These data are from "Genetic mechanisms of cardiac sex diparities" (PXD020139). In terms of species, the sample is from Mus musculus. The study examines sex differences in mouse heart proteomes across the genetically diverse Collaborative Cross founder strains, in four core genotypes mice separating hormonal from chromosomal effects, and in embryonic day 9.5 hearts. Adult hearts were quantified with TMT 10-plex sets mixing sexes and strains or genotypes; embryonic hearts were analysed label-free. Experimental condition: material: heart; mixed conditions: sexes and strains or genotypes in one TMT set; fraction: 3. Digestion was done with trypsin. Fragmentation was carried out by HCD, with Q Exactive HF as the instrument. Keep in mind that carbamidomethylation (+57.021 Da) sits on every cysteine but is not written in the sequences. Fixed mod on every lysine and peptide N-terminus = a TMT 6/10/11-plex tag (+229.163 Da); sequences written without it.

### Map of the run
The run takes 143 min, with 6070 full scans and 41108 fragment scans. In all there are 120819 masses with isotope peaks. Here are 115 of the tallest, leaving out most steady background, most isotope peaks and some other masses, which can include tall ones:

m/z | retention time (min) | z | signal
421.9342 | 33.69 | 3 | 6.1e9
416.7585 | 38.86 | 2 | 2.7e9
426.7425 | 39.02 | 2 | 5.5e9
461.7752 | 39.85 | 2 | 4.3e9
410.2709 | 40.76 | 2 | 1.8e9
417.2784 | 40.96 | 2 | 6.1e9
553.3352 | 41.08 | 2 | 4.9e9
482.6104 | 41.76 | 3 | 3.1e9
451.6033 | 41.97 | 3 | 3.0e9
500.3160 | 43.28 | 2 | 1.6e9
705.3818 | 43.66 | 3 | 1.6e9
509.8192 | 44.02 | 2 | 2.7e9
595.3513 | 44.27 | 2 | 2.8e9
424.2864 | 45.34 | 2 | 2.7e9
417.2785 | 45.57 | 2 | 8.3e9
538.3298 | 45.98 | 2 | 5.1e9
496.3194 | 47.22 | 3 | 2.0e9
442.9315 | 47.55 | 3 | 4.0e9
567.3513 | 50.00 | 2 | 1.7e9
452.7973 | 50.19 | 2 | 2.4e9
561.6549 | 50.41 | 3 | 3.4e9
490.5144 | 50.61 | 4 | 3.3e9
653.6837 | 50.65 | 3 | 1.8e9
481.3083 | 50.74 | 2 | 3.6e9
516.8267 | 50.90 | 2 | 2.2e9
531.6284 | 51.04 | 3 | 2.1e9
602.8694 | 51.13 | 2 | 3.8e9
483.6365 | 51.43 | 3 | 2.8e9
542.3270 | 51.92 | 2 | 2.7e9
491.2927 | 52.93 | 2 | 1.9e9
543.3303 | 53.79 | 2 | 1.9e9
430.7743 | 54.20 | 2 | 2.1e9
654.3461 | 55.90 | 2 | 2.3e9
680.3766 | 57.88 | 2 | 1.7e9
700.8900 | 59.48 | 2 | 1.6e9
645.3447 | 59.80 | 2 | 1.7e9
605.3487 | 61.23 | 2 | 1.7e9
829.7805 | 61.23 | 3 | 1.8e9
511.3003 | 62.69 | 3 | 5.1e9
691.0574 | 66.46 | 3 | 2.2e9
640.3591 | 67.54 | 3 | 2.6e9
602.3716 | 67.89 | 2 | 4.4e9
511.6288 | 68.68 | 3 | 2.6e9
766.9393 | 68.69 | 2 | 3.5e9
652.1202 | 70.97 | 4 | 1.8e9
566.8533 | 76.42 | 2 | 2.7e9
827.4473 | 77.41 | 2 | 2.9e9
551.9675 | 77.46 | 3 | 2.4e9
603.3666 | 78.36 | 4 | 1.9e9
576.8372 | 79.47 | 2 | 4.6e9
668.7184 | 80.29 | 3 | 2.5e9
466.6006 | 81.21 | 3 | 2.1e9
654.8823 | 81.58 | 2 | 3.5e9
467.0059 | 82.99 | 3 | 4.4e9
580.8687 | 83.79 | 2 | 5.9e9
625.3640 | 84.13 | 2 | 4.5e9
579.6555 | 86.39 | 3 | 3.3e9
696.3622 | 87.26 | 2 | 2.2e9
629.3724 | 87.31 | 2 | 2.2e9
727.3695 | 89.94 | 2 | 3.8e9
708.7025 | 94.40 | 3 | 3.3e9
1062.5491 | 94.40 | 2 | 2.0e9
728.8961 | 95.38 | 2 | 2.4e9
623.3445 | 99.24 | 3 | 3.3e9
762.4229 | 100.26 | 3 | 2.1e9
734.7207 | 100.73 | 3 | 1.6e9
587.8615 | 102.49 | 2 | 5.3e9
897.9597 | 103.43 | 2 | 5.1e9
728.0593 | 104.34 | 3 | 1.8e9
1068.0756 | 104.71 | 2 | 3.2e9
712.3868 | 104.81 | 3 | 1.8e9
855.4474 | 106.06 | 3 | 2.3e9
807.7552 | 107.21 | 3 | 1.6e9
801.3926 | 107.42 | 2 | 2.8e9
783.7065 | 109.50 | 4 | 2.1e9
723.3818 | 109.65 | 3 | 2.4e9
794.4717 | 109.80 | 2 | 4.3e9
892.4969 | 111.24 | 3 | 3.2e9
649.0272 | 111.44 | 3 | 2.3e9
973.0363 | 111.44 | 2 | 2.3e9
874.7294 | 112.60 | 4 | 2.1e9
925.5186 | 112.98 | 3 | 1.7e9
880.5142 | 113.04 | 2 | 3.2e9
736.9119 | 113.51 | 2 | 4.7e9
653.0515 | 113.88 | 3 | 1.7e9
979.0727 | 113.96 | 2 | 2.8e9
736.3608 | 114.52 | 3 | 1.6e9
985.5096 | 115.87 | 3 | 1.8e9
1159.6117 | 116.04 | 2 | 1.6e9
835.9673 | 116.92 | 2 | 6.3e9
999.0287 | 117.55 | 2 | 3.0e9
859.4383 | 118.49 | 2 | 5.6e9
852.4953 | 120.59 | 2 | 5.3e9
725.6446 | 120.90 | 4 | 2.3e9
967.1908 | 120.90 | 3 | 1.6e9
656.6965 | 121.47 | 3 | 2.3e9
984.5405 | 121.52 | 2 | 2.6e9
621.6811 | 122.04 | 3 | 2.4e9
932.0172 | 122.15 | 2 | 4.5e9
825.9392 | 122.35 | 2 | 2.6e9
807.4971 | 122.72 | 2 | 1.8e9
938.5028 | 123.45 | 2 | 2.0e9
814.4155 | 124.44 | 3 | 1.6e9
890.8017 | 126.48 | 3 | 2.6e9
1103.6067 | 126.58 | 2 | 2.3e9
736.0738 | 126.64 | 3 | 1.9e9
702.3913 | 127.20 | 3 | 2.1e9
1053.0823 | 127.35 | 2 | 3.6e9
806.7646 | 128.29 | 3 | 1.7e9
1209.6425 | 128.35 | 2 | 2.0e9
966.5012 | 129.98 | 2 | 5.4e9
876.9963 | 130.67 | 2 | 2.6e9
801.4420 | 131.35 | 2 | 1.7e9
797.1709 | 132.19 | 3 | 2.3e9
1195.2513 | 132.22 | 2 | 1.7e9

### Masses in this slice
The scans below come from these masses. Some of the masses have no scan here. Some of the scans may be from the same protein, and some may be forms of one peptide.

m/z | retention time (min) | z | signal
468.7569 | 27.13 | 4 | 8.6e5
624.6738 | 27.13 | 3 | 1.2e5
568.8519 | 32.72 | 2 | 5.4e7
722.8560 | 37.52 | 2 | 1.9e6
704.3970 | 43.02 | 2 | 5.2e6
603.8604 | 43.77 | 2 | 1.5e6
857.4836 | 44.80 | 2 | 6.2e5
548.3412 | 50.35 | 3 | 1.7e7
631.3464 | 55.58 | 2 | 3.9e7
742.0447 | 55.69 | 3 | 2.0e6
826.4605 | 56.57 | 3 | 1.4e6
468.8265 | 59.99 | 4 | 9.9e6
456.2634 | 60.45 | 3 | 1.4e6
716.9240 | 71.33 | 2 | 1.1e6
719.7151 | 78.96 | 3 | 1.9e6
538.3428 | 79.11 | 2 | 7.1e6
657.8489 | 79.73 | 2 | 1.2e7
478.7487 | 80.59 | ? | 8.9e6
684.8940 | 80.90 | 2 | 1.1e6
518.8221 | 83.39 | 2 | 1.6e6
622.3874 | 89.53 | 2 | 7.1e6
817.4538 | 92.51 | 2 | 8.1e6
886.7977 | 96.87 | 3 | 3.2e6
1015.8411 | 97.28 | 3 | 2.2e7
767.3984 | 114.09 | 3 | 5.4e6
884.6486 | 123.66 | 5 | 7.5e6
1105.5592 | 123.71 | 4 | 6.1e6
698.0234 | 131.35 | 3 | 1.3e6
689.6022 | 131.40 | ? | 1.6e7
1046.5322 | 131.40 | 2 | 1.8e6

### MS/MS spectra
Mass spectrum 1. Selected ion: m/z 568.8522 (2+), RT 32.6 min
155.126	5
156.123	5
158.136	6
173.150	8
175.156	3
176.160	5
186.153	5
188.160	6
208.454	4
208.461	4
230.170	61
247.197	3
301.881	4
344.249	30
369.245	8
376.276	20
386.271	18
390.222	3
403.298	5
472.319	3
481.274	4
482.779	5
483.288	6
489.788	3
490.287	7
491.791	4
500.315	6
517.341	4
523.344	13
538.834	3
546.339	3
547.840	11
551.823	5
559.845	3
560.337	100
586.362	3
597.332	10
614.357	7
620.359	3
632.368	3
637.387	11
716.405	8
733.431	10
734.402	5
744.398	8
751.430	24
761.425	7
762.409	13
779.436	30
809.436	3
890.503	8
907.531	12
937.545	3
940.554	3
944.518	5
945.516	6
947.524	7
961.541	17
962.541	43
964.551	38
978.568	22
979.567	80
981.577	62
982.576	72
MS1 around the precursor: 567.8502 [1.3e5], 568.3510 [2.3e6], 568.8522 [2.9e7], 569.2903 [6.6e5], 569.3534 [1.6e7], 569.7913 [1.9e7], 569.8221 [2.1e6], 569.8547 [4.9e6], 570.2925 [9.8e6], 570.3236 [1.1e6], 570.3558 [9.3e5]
Putative peptide: no reliable match

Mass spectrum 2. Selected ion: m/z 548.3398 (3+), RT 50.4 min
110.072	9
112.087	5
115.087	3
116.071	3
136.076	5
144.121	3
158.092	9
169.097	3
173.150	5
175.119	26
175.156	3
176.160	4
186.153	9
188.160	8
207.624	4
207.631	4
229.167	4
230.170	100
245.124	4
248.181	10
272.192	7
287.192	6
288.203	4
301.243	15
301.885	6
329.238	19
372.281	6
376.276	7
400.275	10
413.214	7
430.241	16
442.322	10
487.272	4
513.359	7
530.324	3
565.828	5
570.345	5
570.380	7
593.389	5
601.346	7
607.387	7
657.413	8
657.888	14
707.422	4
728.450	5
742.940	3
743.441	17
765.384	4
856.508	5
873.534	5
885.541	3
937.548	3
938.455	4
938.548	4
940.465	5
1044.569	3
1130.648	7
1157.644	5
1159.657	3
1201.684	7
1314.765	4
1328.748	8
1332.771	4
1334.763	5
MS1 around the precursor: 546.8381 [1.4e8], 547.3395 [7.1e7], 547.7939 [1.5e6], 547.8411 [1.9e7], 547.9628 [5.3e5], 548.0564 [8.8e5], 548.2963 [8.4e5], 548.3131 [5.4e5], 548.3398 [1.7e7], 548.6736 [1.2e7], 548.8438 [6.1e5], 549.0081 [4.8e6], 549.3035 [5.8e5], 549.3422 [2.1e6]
Putative peptide: VLAGSAQKPASR, 99%
Source protein: Pyruvate dehydrogenase E1 component subunit alpha, somatic form, mitochondrial (Pdha1, P35486)
Annotation: 112.09: R-NH3 immonium, 158.09: y1-NH3, 175.12: y1, 230.17: intact tag, 245.12: y2-NH3, 301.24: a1, 329.24: b1, 413.21: y4-NH3, 430.24: y4, 442.32: b2, 513.36: b3, 565.83: y9 2+, 570.38: b4, 601.35: y10 2+, 607.39: b8 2+, 657.41: b5, 657.89: y11 2+, 728.45: b6, 856.51: b7, 1130.65: y9, 1201.68: y10, 1314.77: y11

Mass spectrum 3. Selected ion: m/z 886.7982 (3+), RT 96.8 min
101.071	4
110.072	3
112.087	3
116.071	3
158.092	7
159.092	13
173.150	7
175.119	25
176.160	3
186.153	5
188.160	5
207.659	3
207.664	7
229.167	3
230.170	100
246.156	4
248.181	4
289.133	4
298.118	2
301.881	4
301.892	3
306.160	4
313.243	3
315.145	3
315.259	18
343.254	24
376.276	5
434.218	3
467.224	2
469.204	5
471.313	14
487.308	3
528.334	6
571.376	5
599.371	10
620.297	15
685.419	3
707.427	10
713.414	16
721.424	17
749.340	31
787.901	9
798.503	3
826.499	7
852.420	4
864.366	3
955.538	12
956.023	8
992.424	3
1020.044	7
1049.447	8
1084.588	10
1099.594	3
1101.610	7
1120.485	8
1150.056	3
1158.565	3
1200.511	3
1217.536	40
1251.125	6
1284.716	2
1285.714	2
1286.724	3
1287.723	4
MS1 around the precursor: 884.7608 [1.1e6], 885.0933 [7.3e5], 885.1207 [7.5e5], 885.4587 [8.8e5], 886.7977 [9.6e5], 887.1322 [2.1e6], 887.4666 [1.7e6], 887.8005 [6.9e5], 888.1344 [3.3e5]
Putative peptide: IQGANLEEKPAGGADEWQMR, 99%
Source protein: Myosin XVIIIb (Myo18b, E9PV66)
Annotation: 101.07: Q immonium, 112.09: R-NH3 immonium, 158.09: y1-NH3, 159.09: W immonium, 175.12: y1, 230.17: intact tag, 289.13: y2-NH3, 306.16: y2, 315.15: internal WQ, 315.26: a1, 343.25: b1, 434.22: y3, 469.20: internal PAGGAD, 471.31: b2, 487.31: internal EK, 528.33: b3, 571.38: a4, 599.37: b4, 620.30: y4, 685.42: a5, 713.41: b5, 721.42: b9 2+, 749.34: y5, 787.90: y12 2+, 798.50: a6, 826.50: b6, 852.42: y13 2+, 864.37: y6, 955.54: b7, 992.42: y8, 1020.04: b16 2+, 1049.45: y9, 1084.59: b8, 1120.49: y10, 1150.06: y19-NH3 2+, 1158.57: y19 2+, 1200.51: y11-NH3, 1217.54: y11

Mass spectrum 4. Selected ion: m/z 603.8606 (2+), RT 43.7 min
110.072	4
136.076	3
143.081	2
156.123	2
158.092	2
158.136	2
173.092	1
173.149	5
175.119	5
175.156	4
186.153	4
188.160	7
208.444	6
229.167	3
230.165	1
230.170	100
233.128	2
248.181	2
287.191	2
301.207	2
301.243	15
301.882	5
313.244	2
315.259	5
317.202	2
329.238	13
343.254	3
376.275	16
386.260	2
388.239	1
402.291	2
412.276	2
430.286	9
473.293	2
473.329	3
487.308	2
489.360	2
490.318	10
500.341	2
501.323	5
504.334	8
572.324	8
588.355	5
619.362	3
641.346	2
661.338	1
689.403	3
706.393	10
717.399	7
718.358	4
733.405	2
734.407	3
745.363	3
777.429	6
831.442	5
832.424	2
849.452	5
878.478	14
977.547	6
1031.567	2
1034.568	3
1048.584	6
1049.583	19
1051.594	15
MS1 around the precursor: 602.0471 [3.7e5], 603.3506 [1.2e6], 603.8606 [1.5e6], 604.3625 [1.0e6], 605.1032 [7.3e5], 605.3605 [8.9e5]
Putative peptide: VTASENK, 99%
Source protein: Sacsin (Sacs, Q9JLC8)
Annotation: 230.17: intact tag, 301.24: a1, 329.24: b1, 376.28: y1, 402.29: a2, 412.28: b2-H2O, 430.29: b2, 473.29: y2-NH3, 473.33: a3, 490.32: y2, 501.32: b3, 588.36: b4, 619.36: y3, 689.40: a5, 706.39: y4, 717.40: b5, 777.43: y5, 831.44: b6, 878.48: y6

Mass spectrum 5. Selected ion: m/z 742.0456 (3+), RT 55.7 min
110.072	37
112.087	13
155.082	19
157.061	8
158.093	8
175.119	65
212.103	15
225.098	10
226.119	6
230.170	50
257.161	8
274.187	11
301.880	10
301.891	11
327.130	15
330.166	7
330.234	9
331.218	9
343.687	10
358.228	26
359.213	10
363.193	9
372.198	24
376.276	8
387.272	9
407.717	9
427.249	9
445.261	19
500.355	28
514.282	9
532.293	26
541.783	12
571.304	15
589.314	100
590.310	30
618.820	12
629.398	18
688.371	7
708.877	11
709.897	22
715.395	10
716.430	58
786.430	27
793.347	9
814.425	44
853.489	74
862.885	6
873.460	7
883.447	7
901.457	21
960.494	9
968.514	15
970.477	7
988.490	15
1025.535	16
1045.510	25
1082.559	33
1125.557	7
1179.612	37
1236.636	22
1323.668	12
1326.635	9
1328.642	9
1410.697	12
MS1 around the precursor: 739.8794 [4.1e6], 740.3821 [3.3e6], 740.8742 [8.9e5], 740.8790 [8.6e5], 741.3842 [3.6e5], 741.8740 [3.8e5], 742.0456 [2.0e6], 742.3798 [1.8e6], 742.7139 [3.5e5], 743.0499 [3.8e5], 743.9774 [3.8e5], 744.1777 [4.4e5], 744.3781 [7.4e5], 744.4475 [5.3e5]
Putative peptide: QSSGPGASSGPGGDHSELIVR, 99%
Source protein: a variant or close relative of Elongation factor 1-delta (Eef1d, P57776)
Annotation: 110.07: H immonium, 112.09: R-NH3 immonium, 155.08: internal GP, 158.09: y1-NH3, 175.12: y1, 212.10: internal GPG, 225.10: internal HS, 226.12: internal PGA, 230.17: intact tag, 257.16: y2-NH3, 274.19: y2, 327.13: internal PGGD, 330.17: internal SEL, 330.23: a1, 358.23: b1, 387.27: y3, 427.25: y7 2+, 445.26: b2, 500.36: y4, 514.28: b3-H2O, 532.29: b3, 541.78: y10 2+, 571.30: b4-H2O, 589.31: b4, 590.31: y11 2+, 618.82: y12 2+, 629.40: y5, 716.43: y6, 786.43: a7, 814.43: b7, 853.49: y7, 862.89: b17 2+, 873.46: a8, 883.45: b8-H2O, 901.46: b8, 960.49: a9, 968.51: y8, 970.48: b9-H2O, 988.49: b9, 1025.54: y9, 1045.51: b10, 1082.56: y10, 1179.61: y11, 1236.64: y12, 1323.67: y13, 1410.70: y14

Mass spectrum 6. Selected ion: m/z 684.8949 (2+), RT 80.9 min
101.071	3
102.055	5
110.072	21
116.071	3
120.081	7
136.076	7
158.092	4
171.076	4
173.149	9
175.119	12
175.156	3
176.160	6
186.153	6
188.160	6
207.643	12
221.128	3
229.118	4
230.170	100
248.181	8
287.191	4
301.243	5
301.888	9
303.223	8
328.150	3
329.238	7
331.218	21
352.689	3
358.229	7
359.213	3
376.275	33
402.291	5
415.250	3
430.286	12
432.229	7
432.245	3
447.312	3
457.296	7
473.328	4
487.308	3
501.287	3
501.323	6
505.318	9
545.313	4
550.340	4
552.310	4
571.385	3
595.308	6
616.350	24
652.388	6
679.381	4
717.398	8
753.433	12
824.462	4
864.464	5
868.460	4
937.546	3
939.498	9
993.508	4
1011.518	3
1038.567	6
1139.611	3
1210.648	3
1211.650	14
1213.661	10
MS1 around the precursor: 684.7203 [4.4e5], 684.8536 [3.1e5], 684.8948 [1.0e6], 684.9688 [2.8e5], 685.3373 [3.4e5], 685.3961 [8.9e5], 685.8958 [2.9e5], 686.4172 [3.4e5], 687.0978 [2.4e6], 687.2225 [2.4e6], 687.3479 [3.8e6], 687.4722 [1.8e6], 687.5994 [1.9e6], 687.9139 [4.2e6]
Putative peptide: TVADTFEK, 99%
Source protein: Mitochondrial dynamics protein MID51 (Mief1, Q8BGV8)
Annotation: 102.06: E immonium, 120.08: F immonium, 230.17: intact tag, 303.22: a1, 331.22: b1, 376.28: y1, 402.29: a2, 430.29: b2, 473.33: a3, 487.31: y2-H2O, 501.32: b3, 505.32: y2, 616.35: b4, 652.39: y3, 717.40: b5, 753.43: y4, 864.46: b6, 868.46: y5, 939.50: y6, 993.51: b7, 1038.57: y7

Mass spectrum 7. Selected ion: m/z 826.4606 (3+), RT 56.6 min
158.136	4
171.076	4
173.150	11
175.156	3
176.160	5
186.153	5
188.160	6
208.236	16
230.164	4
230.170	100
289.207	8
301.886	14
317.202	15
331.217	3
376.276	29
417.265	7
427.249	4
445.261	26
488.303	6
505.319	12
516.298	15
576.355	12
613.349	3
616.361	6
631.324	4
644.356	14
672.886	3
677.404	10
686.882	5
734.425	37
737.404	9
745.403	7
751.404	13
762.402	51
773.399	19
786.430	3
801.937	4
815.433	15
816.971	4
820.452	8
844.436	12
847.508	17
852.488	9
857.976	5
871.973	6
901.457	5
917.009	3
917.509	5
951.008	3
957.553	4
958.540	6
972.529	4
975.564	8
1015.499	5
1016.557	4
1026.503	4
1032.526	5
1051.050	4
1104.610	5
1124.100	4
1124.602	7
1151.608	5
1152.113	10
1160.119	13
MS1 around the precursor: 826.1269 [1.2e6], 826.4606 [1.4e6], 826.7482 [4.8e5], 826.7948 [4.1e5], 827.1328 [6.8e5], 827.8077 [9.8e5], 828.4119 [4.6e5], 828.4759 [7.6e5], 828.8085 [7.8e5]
Putative peptide: SQAQEAGNKEQLGTAEK selected as M+1, 99%
Source protein: Myosin XVIIIb (Myo18b, E9PV66)
Annotation: 230.17: intact tag, 289.21: a1, 317.20: b1, 376.28: y1, 417.27: a2, 427.25: b2-H2O, 445.26: b2, 488.30: a3, 505.32: y2, 516.30: b3, 576.36: y3, 616.36: a4, 644.36: b4, 677.40: y4, 686.88: b9 2+, 734.43: y5, 745.40: a5, 751.40: b10 2+, 773.40: b5, 815.43: b11 2+, 816.97: y11 2+, 820.45: prec-NH3 3+, 844.44: b6, 847.51: y6, 852.49: y12 2+, 871.97: b12 2+, 901.46: b7, 917.01: y13 2+, 917.51: y13 2+ M+1, 951.01: b14 2+, 957.55: y7-H2O, 958.54: y7-NH3, 972.53: y14-NH3 2+, 975.56: y7, 1015.50: b8, 1016.56: y15 2+, 1051.05: b16 2+, 1104.61: y8

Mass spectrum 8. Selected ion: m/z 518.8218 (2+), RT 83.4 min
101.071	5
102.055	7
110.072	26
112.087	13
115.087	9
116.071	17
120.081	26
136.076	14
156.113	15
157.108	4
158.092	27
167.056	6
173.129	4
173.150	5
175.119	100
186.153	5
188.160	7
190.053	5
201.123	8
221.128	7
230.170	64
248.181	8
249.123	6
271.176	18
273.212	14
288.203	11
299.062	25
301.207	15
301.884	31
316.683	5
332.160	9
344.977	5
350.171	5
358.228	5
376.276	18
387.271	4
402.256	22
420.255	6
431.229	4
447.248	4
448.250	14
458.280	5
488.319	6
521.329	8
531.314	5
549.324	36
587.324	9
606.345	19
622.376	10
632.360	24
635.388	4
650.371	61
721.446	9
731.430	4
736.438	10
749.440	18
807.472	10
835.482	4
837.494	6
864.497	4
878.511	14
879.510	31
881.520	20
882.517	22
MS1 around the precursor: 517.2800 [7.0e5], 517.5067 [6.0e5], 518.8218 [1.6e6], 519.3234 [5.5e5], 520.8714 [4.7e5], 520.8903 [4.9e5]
Putative peptide: ATFTVLR, 99%
Source protein: Myosin XVIIIb (Myo18b, E9PV66)
Annotation: 112.09: R-NH3 immonium, 120.08: F immonium, 157.11: y1-H2O, 158.09: y1-NH3, 173.13: internal TV-CO, 175.12: y1, 201.12: internal TV, 221.13: internal TF-CO, 230.17: intact tag, 249.12: internal TF, 271.18: y2-NH3, 273.21: a1, 288.20: y2, 301.21: b1, 332.16: internal TFT-H2O, 350.17: internal TFT, 387.27: y3, 402.26: b2, 488.32: y4, 521.33: a3, 531.31: b3-H2O, 549.32: b3, 622.38: a4, 632.36: b4-H2O, 635.39: y5, 650.37: b4, 721.45: a5, 731.43: b5-H2O, 736.44: y6, 749.44: b5

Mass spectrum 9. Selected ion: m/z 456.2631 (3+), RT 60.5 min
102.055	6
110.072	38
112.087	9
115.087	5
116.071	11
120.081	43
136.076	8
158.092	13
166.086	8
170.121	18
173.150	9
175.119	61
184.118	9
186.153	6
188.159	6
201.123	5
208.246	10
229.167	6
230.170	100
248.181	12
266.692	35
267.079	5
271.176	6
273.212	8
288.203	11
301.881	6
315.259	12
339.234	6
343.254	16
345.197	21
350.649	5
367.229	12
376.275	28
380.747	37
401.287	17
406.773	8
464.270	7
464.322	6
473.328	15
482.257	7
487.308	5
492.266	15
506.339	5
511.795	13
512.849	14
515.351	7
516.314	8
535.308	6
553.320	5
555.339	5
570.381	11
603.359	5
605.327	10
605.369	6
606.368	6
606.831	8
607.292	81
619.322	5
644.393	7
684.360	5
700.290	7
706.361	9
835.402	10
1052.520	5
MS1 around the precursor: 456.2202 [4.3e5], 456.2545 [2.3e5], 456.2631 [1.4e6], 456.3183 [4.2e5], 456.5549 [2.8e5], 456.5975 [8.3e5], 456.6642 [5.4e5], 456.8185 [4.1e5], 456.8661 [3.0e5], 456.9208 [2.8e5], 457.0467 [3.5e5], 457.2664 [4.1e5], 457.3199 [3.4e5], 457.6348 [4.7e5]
Putative peptide: DFDVEKR, 90%
Source protein: Myosin XVIIIb (Myo18b, E9PV66)
Annotation: 102.06: E immonium, 112.09: R-NH3 immonium, 120.08: F immonium, 158.09: y1-NH3, 175.12: y1, 230.17: intact tag, 266.69: y2 2+, 345.20: b1, 380.75: y4 2+, 464.27: a2, 492.27: b2, 511.80: y6 2+, 515.35: y2-NH3, 607.29: b3, 644.39: y3-NH3, 706.36: b4, 835.40: b5

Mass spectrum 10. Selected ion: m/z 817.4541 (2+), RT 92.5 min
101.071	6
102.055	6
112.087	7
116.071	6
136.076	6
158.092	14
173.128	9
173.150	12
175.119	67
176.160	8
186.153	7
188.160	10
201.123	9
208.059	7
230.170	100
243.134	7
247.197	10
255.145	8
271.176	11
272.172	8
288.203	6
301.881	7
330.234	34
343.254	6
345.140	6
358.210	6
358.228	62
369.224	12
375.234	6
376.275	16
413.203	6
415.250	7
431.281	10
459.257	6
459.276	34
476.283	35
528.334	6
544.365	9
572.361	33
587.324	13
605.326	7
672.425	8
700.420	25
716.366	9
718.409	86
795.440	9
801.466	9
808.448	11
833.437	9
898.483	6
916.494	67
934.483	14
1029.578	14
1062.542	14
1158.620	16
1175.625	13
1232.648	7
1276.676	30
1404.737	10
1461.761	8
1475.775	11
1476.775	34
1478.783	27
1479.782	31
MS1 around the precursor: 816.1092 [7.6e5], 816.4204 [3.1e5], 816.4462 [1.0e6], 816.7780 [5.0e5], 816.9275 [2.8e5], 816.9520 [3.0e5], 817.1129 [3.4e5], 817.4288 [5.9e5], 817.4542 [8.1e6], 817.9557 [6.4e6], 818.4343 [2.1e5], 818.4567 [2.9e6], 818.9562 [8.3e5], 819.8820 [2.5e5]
Putative peptide: QTLQTDLETSIR, 99%
Source protein: Myosin XVIIIb (Myo18b, E9PV66)
Annotation: 101.07: Q immonium, 102.06: E immonium, 112.09: R-NH3 immonium, 158.09: y1-NH3, 173.13: internal SI-CO, 175.12: y1, 201.12: internal SI, 230.17: intact tag, 243.13: internal LE, 271.18: y2-NH3, 288.20: y2, 330.23: a1, 345.14: internal QTD, 358.21: y3-NH3, 358.23: b1, 375.23: y3, 431.28: a2, 459.26: y4-NH3, 459.28: b2, 476.28: y4, 544.37: a3, 572.36: b3, 605.33: y5, 672.43: a4, 700.42: b4, 718.41: y6, 801.47: b5, 808.45: prec-H2O 2+, 833.44: y7, 898.48: b6-H2O, 916.49: b6, 934.48: y8, 1029.58: b7, 1062.54: y9, 1158.62: b8, 1175.63: y10, 1276.68: y11

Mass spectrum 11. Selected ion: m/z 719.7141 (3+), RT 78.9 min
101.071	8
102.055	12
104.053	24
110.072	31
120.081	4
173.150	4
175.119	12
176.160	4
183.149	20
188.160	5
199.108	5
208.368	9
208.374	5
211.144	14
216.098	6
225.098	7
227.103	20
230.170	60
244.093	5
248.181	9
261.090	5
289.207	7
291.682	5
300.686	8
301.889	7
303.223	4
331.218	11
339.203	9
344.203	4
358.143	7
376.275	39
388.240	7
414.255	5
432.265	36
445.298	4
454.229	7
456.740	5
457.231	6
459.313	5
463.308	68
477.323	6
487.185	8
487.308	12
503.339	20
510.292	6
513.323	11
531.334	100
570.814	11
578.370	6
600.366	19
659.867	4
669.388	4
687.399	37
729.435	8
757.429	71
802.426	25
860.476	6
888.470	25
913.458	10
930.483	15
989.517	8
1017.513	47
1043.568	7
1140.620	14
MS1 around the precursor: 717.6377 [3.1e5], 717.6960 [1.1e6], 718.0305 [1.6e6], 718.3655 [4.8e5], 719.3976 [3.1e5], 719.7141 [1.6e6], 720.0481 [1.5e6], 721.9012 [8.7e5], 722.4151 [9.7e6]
Putative peptide: TTVPEMEPLQDSHSK, 99%
Source protein: Peripherin (Prph, P15331)
Annotation: 101.07: Q immonium, 102.06: E immonium, 104.05: M immonium, 110.07: H immonium, 183.15: internal PL-CO, 199.11: internal PE-CO, 211.14: internal PL, 216.10: internal QD-CO, 225.10: internal SH, 227.10: internal PE, 230.17: intact tag, 244.09: internal QD, 261.09: internal EM, 291.68: y3-H2O 2+, 300.69: y3 2+, 303.22: a1, 331.22: b1, 339.20: internal PLQ, 344.20: y4 2+, 358.14: internal PEM, 376.28: y1, 414.26: b2-H2O, 432.27: b2, 445.30: y2-H2O, 454.23: internal PLQD, 456.74: y6-H2O 2+, 457.23: y6-NH3 2+, 463.31: y2, 487.19: internal PEME, 503.34: a3, 513.32: b3-H2O, 531.33: b3, 570.81: y8 2+, 600.37: y3, 669.39: y4-H2O, 687.40: y4, 729.44: a5, 757.43: b5, 802.43: y5, 860.48: a6, 888.47: b6, 913.46: y6-NH3, 930.48: y6, 989.52: a7, 1017.51: b7, 1043.57: y7, 1140.62: y8

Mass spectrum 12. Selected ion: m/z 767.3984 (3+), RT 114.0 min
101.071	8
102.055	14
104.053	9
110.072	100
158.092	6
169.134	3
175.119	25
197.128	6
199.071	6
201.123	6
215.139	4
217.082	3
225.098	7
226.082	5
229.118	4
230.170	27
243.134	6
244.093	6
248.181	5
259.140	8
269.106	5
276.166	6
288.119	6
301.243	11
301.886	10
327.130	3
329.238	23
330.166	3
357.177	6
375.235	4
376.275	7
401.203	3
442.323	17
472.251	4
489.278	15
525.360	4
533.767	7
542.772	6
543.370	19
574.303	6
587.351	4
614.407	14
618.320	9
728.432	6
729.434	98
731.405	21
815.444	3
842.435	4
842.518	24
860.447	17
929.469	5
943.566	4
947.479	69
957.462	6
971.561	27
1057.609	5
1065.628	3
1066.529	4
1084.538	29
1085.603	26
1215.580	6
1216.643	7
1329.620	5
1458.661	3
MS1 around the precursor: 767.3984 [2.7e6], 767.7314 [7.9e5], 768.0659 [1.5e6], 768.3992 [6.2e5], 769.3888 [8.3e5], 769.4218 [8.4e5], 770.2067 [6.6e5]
Putative peptide: VLTADLENMHSELENVTR, 99%
Source protein: Myosin XVIIIb (Myo18b, E9PV66)
Annotation: 102.06: E immonium, 104.05: M immonium, 110.07: H immonium, 158.09: y1-NH3, 175.12: y1, 197.13: internal LT-H2O, 199.07: internal SE-H2O, 201.12: internal VT, 215.14: internal LT, 217.08: internal SE, 225.10: internal HS, 226.08: internal EN-H2O, 229.12: internal DL, 230.17: intact tag, 243.13: internal LE, 244.09: internal EN, 259.14: y2-NH3, 269.11: internal MH, 276.17: y2, 288.12: internal TAD, 301.24: a1, 329.24: b1, 330.17: internal SEL, 357.18: internal LEN, 375.24: y3, 401.20: internal LTAD, 442.32: b2, 472.25: y4-NH3, 489.28: y4, 525.36: b3-H2O, 533.77: y9-H2O 2+, 542.77: y9 2+, 543.37: b3, 614.41: b4, 618.32: y5, 729.43: b5, 731.41: y6, 842.44: y7-H2O, 842.52: b6, 860.45: y7, 929.47: y8-H2O, 943.57: a7, 947.48: y8, 971.56: b7, 1057.61: a8, 1066.53: y9-H2O, 1084.54: y9, 1085.60: b8, 1215.58: y10, 1216.64: b9, 1329.62: y11, 1458.66: y12

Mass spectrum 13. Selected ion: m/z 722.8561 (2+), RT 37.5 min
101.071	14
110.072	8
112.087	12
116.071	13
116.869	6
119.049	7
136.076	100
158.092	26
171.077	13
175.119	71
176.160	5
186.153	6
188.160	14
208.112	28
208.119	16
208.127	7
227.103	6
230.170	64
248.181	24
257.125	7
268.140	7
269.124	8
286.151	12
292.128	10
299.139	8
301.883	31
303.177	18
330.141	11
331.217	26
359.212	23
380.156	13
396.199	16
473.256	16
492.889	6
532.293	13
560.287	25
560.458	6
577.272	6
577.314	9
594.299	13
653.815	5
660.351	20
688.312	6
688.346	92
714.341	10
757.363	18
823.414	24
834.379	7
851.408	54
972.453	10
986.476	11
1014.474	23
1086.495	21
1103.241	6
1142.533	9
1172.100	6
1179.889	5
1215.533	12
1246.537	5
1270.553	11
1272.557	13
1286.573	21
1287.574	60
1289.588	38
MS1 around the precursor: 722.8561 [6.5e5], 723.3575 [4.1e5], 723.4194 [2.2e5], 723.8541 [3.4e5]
Putative peptide: ENSQYYQQR, 99%
Source protein: Myosin XVIIIb (Myo18b, E9PV66)
Annotation: 101.07: Q immonium, 112.09: R-NH3 immonium, 136.08: Y immonium, 158.09: y1-NH3, 175.12: y1, 230.17: intact tag, 257.13: internal QQ, 286.15: y2-NH3, 292.13: internal QY, 303.18: y2, 330.14: internal NSQ, 331.22: a1, 359.21: b1, 473.26: b2, 532.29: a3, 560.29: b3, 577.27: y4-NH3, 594.30: y4, 660.35: a4, 688.35: b4, 714.34: prec-NH3 2+, 757.36: y5, 823.41: a5, 834.38: b5-NH3, 851.41: b5, 972.45: y7, 986.48: a6, 1014.47: b6, 1086.50: y8, 1142.53: b7

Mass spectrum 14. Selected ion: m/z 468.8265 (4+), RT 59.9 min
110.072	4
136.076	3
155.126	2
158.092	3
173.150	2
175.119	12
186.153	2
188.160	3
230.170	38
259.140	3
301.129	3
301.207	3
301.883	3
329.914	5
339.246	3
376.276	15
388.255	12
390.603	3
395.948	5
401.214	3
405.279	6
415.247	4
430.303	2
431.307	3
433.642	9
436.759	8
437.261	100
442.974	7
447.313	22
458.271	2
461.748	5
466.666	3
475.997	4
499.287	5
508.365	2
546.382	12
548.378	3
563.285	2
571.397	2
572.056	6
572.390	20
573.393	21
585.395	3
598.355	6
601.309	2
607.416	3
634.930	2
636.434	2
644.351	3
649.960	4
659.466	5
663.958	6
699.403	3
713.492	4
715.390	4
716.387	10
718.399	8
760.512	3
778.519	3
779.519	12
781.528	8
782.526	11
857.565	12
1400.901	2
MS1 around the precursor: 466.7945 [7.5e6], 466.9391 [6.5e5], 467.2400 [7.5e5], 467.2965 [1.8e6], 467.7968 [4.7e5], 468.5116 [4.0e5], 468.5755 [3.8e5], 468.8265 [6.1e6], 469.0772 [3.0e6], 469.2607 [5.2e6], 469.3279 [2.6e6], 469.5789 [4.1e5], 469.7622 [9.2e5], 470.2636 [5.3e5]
Putative peptide: AKKPTLVAK, 99%
Source protein: Elongation factor 1-delta (Eef1d, P57776)
Annotation: 230.17: intact tag, 301.21: b1, 339.25: b3 3+, 376.28: y1, 405.28: b5 3+, 442.97: b6 3+, 447.31: y2, 476.00: b7 3+, 508.37: b3 2+, 546.38: y3, 548.38: b4-NH3 2+, 607.42: b5 2+, 659.47: y4, 663.96: b6 2+, 713.49: b7 2+, 760.51: y5, 857.57: y6

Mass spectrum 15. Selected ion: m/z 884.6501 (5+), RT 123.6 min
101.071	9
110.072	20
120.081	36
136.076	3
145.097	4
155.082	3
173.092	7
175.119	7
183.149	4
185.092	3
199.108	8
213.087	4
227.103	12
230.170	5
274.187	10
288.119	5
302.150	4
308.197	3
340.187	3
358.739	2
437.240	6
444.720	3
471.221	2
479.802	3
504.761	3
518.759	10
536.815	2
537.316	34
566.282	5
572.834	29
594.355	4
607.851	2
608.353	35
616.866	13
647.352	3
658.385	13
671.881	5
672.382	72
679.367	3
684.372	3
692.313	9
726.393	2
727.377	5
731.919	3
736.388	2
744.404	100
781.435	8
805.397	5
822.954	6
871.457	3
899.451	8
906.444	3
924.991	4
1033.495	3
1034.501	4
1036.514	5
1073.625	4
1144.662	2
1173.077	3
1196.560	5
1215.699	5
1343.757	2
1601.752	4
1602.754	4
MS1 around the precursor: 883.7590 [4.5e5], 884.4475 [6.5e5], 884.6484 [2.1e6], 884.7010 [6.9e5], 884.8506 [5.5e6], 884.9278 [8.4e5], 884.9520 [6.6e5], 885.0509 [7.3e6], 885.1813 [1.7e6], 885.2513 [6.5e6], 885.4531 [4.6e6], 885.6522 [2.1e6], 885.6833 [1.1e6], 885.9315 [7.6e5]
Putative peptide: KEIEDAAQFATADPEPPLEELGYHIYSSDPPFEVR, 90%
Source protein: Pyruvate dehydrogenase E1 component subunit alpha, somatic form, mitochondrial (Pdha1, P35486)
Annotation: 101.07: Q immonium, 110.07: H immonium, 120.08: F immonium, 136.08: Y immonium, 145.10: internal AT-CO, 155.08: internal AT-H2O, 173.09: internal AT, 175.12: y1, 185.09: internal DP-CO, 199.11: internal PE-CO, 213.09: internal DP, 227.10: internal PE, 230.17: intact tag, 274.19: y2, 288.12: internal TAD, 308.20: internal PPL, 340.19: internal PLE, 358.74: b2 2+, 437.24: internal EPPL, 471.22: internal PPFE, 479.80: b4 2+, 537.32: b5 2+, 566.28: internal PPLEE, 572.83: b6 2+, 608.35: b7 2+, 647.35: y5, 672.38: b8 2+, 679.37: internal PPLEEL, 726.39: y6-H2O, 727.38: y6-NH3, 744.40: y6, 781.44: b10 2+, 822.95: b11-H2O 2+, 924.99: b13 2+, 1033.50: y9, 1034.50: y9 M+1, 1073.63: b5, 1144.66: b6, 1173.08: y20 2+, 1196.56: y10, 1215.70: b7, 1343.76: b8, 1602.75: y28 2+

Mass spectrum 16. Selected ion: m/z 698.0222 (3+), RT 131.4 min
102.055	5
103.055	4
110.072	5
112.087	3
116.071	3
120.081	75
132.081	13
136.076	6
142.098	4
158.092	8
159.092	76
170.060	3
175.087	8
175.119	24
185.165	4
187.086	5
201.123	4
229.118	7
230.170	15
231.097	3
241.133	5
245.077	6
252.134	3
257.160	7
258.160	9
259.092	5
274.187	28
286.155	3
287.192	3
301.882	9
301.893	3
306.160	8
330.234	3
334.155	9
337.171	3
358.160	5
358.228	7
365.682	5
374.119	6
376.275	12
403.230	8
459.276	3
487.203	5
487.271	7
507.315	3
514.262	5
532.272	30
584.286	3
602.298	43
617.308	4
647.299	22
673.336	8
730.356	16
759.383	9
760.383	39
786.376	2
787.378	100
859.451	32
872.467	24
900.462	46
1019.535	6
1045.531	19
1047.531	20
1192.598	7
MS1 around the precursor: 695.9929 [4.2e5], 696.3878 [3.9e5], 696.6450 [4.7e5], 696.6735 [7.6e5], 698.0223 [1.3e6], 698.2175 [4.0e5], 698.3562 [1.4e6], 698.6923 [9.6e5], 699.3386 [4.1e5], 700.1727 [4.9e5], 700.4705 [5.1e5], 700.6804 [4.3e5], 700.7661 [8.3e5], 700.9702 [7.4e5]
Putative peptide: GAEDAGGLFWVLDEEVR, 99%
Source protein: Myosin XVIIIb (Myo18b, E9PV66)
Annotation: 102.06: E immonium, 112.09: R-NH3 immonium, 120.08: F immonium, 158.09: y1-NH3, 159.09: W immonium, 175.12: y1, 201.12: internal LD-CO, 229.12: internal LD, 230.17: intact tag, 231.10: internal EE-CO, 245.08: internal ED, 257.16: y2-NH3, 258.16: internal WV-CO, 259.09: internal EE, 274.19: y2, 286.16: internal WV, 287.19: b1, 306.16: internal FW-CO, 330.23: a2, 334.16: internal FW, 358.16: internal LDE, 358.23: b2, 374.12: internal DEE, 403.23: y3, 459.28: a3, 487.20: internal LDEE, 487.27: b3, 514.26: y4-H2O, 532.27: y4, 584.29: b4-H2O, 602.30: b4, 647.30: y5, 673.34: b5, 730.36: b6, 759.38: a7, 760.38: y6, 787.38: b7, 859.45: y7, 872.47: a8, 900.46: b8, 1019.54: a9, 1045.53: y8, 1047.53: b9, 1192.60: y9

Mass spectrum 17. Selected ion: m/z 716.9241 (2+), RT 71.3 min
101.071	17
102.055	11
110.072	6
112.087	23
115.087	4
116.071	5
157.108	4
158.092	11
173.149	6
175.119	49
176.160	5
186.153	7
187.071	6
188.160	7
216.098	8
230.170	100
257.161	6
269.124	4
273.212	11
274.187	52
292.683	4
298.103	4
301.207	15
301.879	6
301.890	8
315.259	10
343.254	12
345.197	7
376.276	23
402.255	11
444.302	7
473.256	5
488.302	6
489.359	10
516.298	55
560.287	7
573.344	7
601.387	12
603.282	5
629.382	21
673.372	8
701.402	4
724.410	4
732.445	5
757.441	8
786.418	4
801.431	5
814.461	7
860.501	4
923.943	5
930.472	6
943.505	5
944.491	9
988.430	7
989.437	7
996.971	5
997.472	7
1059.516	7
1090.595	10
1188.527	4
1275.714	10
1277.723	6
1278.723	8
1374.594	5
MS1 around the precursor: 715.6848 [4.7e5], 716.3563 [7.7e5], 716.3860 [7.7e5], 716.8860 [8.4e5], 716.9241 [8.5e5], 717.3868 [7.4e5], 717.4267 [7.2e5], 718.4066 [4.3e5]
Putative peptide: ITEQNELK, 99%
Source protein: Structural maintenance of chromosomes flexible hinge domain-containing protein 1 (Smchd1, Q6P5D8)
Annotation: 101.07: Q immonium, 102.06: E immonium, 230.17: intact tag, 315.26: a1, 343.25: b1, 376.28: y1, 444.30: b2, 489.36: y2, 573.34: b3, 701.40: b4, 732.45: y4, 860.50: y5, 944.49: b6, 1090.60: y7

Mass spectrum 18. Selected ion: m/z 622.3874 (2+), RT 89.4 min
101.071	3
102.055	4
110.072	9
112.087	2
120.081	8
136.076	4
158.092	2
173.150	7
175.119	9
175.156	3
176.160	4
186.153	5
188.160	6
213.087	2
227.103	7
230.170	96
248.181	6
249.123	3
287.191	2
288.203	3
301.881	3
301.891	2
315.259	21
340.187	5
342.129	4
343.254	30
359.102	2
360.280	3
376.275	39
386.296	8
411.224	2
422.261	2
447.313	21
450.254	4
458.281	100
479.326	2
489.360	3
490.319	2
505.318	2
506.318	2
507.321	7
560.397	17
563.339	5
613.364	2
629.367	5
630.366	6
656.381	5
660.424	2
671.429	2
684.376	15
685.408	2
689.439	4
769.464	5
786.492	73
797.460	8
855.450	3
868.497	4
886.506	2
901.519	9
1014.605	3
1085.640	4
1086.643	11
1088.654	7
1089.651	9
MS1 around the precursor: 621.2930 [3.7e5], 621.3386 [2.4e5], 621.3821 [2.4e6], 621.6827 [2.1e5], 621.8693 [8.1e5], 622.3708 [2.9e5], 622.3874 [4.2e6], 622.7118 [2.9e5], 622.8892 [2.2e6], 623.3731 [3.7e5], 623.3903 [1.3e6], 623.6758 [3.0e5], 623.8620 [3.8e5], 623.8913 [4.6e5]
Putative peptide: LDPELAK, 99%
Source protein: Myosin XVIIIb (Myo18b, E9PV66)
Annotation: 102.06: E immonium, 213.09: internal DP, 227.10: internal PE, 230.17: intact tag, 315.26: a1, 340.19: internal PEL, 342.13: internal DPE, 343.25: b1, 376.28: y1, 411.22: internal PELA, 447.31: y2, 458.28: b2, 560.40: y3, 656.38: a4, 671.43: y4-H2O, 684.38: b4, 689.44: y4, 769.46: y5-NH3, 786.49: y5, 797.46: b5, 868.50: b6, 901.52: y6

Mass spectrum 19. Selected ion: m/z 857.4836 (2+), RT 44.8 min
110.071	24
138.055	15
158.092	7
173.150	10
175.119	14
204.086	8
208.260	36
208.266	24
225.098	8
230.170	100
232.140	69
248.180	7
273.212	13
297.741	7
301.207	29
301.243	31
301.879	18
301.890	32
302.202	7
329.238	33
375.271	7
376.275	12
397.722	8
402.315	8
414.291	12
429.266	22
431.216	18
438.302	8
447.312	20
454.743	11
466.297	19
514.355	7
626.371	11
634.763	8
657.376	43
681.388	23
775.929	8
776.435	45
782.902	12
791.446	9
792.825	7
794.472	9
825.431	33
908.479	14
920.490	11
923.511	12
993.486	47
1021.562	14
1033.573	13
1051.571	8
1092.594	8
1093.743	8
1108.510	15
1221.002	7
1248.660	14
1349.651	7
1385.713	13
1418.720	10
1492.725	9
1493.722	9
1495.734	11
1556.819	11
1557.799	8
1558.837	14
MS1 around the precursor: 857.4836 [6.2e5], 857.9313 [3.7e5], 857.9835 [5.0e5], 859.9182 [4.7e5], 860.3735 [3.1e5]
Putative peptide: VHSQLEQSEAK, 99%
Source protein: Myosin XVIIIb (Myo18b, E9PV66)
Annotation: 110.07: H immonium, 230.17: intact tag, 301.24: a1, 329.24: b1, 376.28: y1, 438.30: a2, 447.31: y2, 466.30: b2, 681.39: b4, 791.45: y5, 794.47: b5, 920.49: y6, 923.51: b6, 1033.57: y7, 1051.57: b7, 1248.66: y9, 1385.71: y10

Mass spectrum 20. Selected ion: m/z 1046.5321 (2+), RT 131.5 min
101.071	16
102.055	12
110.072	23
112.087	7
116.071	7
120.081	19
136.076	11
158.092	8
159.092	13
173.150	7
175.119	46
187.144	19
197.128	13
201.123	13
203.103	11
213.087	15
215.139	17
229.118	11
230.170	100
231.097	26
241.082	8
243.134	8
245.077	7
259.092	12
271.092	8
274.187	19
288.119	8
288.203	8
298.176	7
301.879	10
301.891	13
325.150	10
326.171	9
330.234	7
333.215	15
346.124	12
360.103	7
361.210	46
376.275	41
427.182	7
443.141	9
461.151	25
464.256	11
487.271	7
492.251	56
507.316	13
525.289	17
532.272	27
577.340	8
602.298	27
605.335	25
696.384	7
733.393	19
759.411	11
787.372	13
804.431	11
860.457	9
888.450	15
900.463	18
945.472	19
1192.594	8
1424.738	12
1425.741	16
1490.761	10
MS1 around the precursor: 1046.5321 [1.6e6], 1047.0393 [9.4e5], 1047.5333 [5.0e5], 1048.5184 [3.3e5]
The same neutral mass as scan 16, at another charge and at about the same time. The peaks in common include scan 16's b3, b4, b7, b8, y1, y2, y4 and y9.
Putative peptide: GAEDAGGLFWVLDEEVR, 90%
Source protein: Myosin XVIIIb (Myo18b, E9PV66)
Annotation: 102.06: E immonium, 112.09: R-NH3 immonium, 120.08: F immonium, 158.09: y1-NH3, 159.09: W immonium, 175.12: y1, 230.17: intact tag, 274.19: y2, 330.23: a2, 487.27: b3, 532.27: y4, 602.30: b4, 787.37: b7, 900.46: b8, 1192.59: y9, 1490.76: y13

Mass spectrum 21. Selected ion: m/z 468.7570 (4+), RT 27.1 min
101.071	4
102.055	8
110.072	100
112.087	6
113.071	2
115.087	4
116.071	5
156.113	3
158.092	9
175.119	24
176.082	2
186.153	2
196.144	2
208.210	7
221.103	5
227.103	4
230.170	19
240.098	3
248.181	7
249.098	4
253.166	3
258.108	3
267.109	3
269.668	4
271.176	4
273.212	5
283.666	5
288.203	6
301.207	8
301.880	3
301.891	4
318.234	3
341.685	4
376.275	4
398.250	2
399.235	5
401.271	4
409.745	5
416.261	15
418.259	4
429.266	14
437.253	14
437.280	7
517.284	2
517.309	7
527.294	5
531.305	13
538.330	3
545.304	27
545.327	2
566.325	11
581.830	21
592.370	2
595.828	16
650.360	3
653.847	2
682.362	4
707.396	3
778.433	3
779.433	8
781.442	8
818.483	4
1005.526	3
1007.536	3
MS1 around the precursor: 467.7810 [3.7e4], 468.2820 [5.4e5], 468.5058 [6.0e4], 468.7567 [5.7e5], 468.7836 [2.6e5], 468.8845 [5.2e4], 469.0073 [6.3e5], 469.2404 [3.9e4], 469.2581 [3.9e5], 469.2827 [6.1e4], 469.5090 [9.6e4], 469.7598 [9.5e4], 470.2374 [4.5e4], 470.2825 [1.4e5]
Putative peptide: AQHIRPEEHEQLR, 99%
Source protein: Uveal autoantigen with coiled-coil domains and ankyrin repeats (Uaca, Q8CGB3)
Annotation: 101.07: Q immonium, 102.06: E immonium, 110.07: H immonium, 112.09: R-NH3 immonium, 158.09: y1-NH3, 175.12: y1, 227.10: internal PE, 230.17: intact tag, 240.10: internal EQ-H2O, 249.10: internal EH-H2O, 258.11: internal EQ, 267.11: internal EH, 271.18: y2-NH3, 273.21: a1, 283.67: b3 2+, 288.20: y2, 301.21: b1, 341.69: y5 2+, 398.25: y3-H2O, 399.24: y3-NH3, 401.27: a2, 409.75: b5-NH3 2+, 416.26: y3, 418.26: b5 2+, 429.27: b2, 527.29: y4-H2O, 531.31: b7 2+, 538.33: a3, 545.30: y4, 566.33: b3, 595.83: b8 2+, 653.85: y10 2+, 682.36: y5, 818.48: b5-NH3

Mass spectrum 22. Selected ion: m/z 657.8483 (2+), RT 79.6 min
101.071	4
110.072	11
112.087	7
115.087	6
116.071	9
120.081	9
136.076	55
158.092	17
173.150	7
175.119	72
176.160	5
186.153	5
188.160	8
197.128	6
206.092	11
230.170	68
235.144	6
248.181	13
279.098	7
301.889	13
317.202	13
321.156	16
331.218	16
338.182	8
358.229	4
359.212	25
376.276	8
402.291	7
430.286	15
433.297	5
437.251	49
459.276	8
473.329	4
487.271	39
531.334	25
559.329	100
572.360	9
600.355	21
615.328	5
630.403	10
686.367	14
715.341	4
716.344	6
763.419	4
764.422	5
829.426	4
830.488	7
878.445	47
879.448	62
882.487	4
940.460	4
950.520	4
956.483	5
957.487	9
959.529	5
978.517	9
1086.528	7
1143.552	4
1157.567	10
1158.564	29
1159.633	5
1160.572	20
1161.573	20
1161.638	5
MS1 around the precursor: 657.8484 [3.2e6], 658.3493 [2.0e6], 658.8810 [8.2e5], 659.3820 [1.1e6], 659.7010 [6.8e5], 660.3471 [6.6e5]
Putative peptide: EQIYDVYR, 99%
Source protein: Eukaryotic initiation factor 4A-III (Eif4a3, Q91VC3)
Annotation: 101.07: Q immonium, 112.09: R-NH3 immonium, 136.08: Y immonium, 158.09: y1-NH3, 175.12: y1, 230.17: intact tag, 321.16: y2-NH3, 331.22: a1, 338.18: y2, 359.21: b1, 437.25: y3, 459.28: a2, 487.27: b2, 572.36: a3, 600.36: b3, 715.34: y5, 763.42: b4, 878.45: b5, 956.48: y7

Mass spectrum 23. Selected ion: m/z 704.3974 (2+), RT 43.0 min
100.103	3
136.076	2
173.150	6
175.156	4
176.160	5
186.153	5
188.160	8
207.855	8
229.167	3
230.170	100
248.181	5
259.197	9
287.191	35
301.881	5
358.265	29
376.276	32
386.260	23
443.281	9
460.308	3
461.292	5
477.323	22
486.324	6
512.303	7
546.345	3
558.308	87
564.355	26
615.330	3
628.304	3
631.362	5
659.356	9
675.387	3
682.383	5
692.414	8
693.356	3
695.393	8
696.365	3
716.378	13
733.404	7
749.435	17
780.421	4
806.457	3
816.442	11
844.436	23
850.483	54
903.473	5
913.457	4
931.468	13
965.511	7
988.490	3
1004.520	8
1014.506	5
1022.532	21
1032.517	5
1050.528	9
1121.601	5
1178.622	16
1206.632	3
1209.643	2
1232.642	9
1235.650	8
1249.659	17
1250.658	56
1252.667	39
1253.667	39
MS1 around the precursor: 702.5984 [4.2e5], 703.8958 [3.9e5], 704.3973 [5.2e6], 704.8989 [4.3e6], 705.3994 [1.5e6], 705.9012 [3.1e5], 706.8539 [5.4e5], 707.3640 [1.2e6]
Putative peptide: GVGDTGQSTK, 99%
Source protein: Myosin XVIIIb (Myo18b, E9PV66)
Annotation: 230.17: intact tag, 259.20: a1, 287.19: b1, 358.27: a2, 376.28: y1, 386.26: b2, 443.28: b3, 477.32: y2, 546.35: y3-H2O, 558.31: b4, 564.36: y3, 631.36: a5, 659.36: b5, 675.39: y4-NH3, 692.41: y4, 695.39: prec-H2O 2+, 716.38: b6, 749.44: y5, 816.44: a7, 844.44: b7, 850.48: y6, 903.47: a8, 913.46: b8-H2O, 931.47: b8, 965.51: y7, 1004.52: y8-H2O, 1014.51: b9-H2O, 1022.53: y8, 1032.52: b9, 1121.60: y9

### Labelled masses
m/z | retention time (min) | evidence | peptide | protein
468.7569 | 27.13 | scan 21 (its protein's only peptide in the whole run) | AQHIRPEEHEQLR | Uaca (rests on one peptide)
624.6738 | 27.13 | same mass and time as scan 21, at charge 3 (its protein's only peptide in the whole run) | AQHIRPEEHEQLR | Uaca (rests on one peptide)
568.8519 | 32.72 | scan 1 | unknown | -
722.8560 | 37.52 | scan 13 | ENSQYYQQR | Myo18b
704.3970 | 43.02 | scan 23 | GVGDTGQSTK | Myo18b
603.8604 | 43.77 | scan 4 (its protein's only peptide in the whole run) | VTASENK | Sacs (rests on one peptide)
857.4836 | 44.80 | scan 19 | VHSQLEQSEAK | Myo18b
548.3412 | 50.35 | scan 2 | VLAGSAQKPASR | Pdha1
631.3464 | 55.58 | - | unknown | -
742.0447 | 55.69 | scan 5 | QSSGPGASSGPGGDHSELIVR | a variant or close relative of Eef1d
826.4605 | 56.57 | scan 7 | SQAQEAGNKEQLGTAEK selected as M+1 | Myo18b
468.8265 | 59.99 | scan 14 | AKKPTLVAK | Eef1d
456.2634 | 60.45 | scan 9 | DFDVEKR | Myo18b
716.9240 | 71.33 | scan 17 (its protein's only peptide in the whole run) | ITEQNELK | Smchd1 (rests on one peptide)
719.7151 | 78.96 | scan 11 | TTVPEMEPLQDSHSK | Prph
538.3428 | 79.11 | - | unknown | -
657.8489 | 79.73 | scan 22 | EQIYDVYR | Eif4a3
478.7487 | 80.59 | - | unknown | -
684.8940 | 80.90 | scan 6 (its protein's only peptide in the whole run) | TVADTFEK | Mief1 (rests on one peptide)
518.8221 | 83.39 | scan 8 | ATFTVLR | Myo18b
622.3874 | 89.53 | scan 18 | LDPELAK | Myo18b
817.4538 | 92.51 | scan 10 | QTLQTDLETSIR | Myo18b
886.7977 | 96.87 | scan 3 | IQGANLEEKPAGGADEWQMR | Myo18b
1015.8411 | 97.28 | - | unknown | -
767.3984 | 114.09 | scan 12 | VLTADLENMHSELENVTR | Myo18b
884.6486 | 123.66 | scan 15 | KEIEDAAQFATADPEPPLEELGYHIYSSDPPFEVR | Pdha1
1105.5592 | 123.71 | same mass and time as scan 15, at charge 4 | KEIEDAAQFATADPEPPLEELGYHIYSSDPPFEVR | Pdha1
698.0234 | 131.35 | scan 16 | GAEDAGGLFWVLDEEVR | Myo18b
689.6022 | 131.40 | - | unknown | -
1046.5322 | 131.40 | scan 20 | GAEDAGGLFWVLDEEVR | Myo18b

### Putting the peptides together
- Scans 2 and 15: 2 peptides of Pyruvate dehydrogenase E1 component subunit alpha, somatic form, mitochondrial (Pdha1, P35486). These scans cover residues 11-22 and 344-378 of its 390 residues.
- Scans 3, 7, 8, 9, 10, 12, 13, 16, 18, 19, 20 and 23: 11 peptides of Myosin XVIIIb (Myo18b, E9PV66). These scans cover residues 159-165, 214-223, 258-274, 735-741, 1068-1084, 1542-1561, 1833-1839, 1876-1886, 1896-1913, 2059-2067 and 2104-2115 of its 2605 residues.
- Scans 5 and 14: 2 peptides of Elongation factor 1-delta (Eef1d, P57776) or of its close relatives.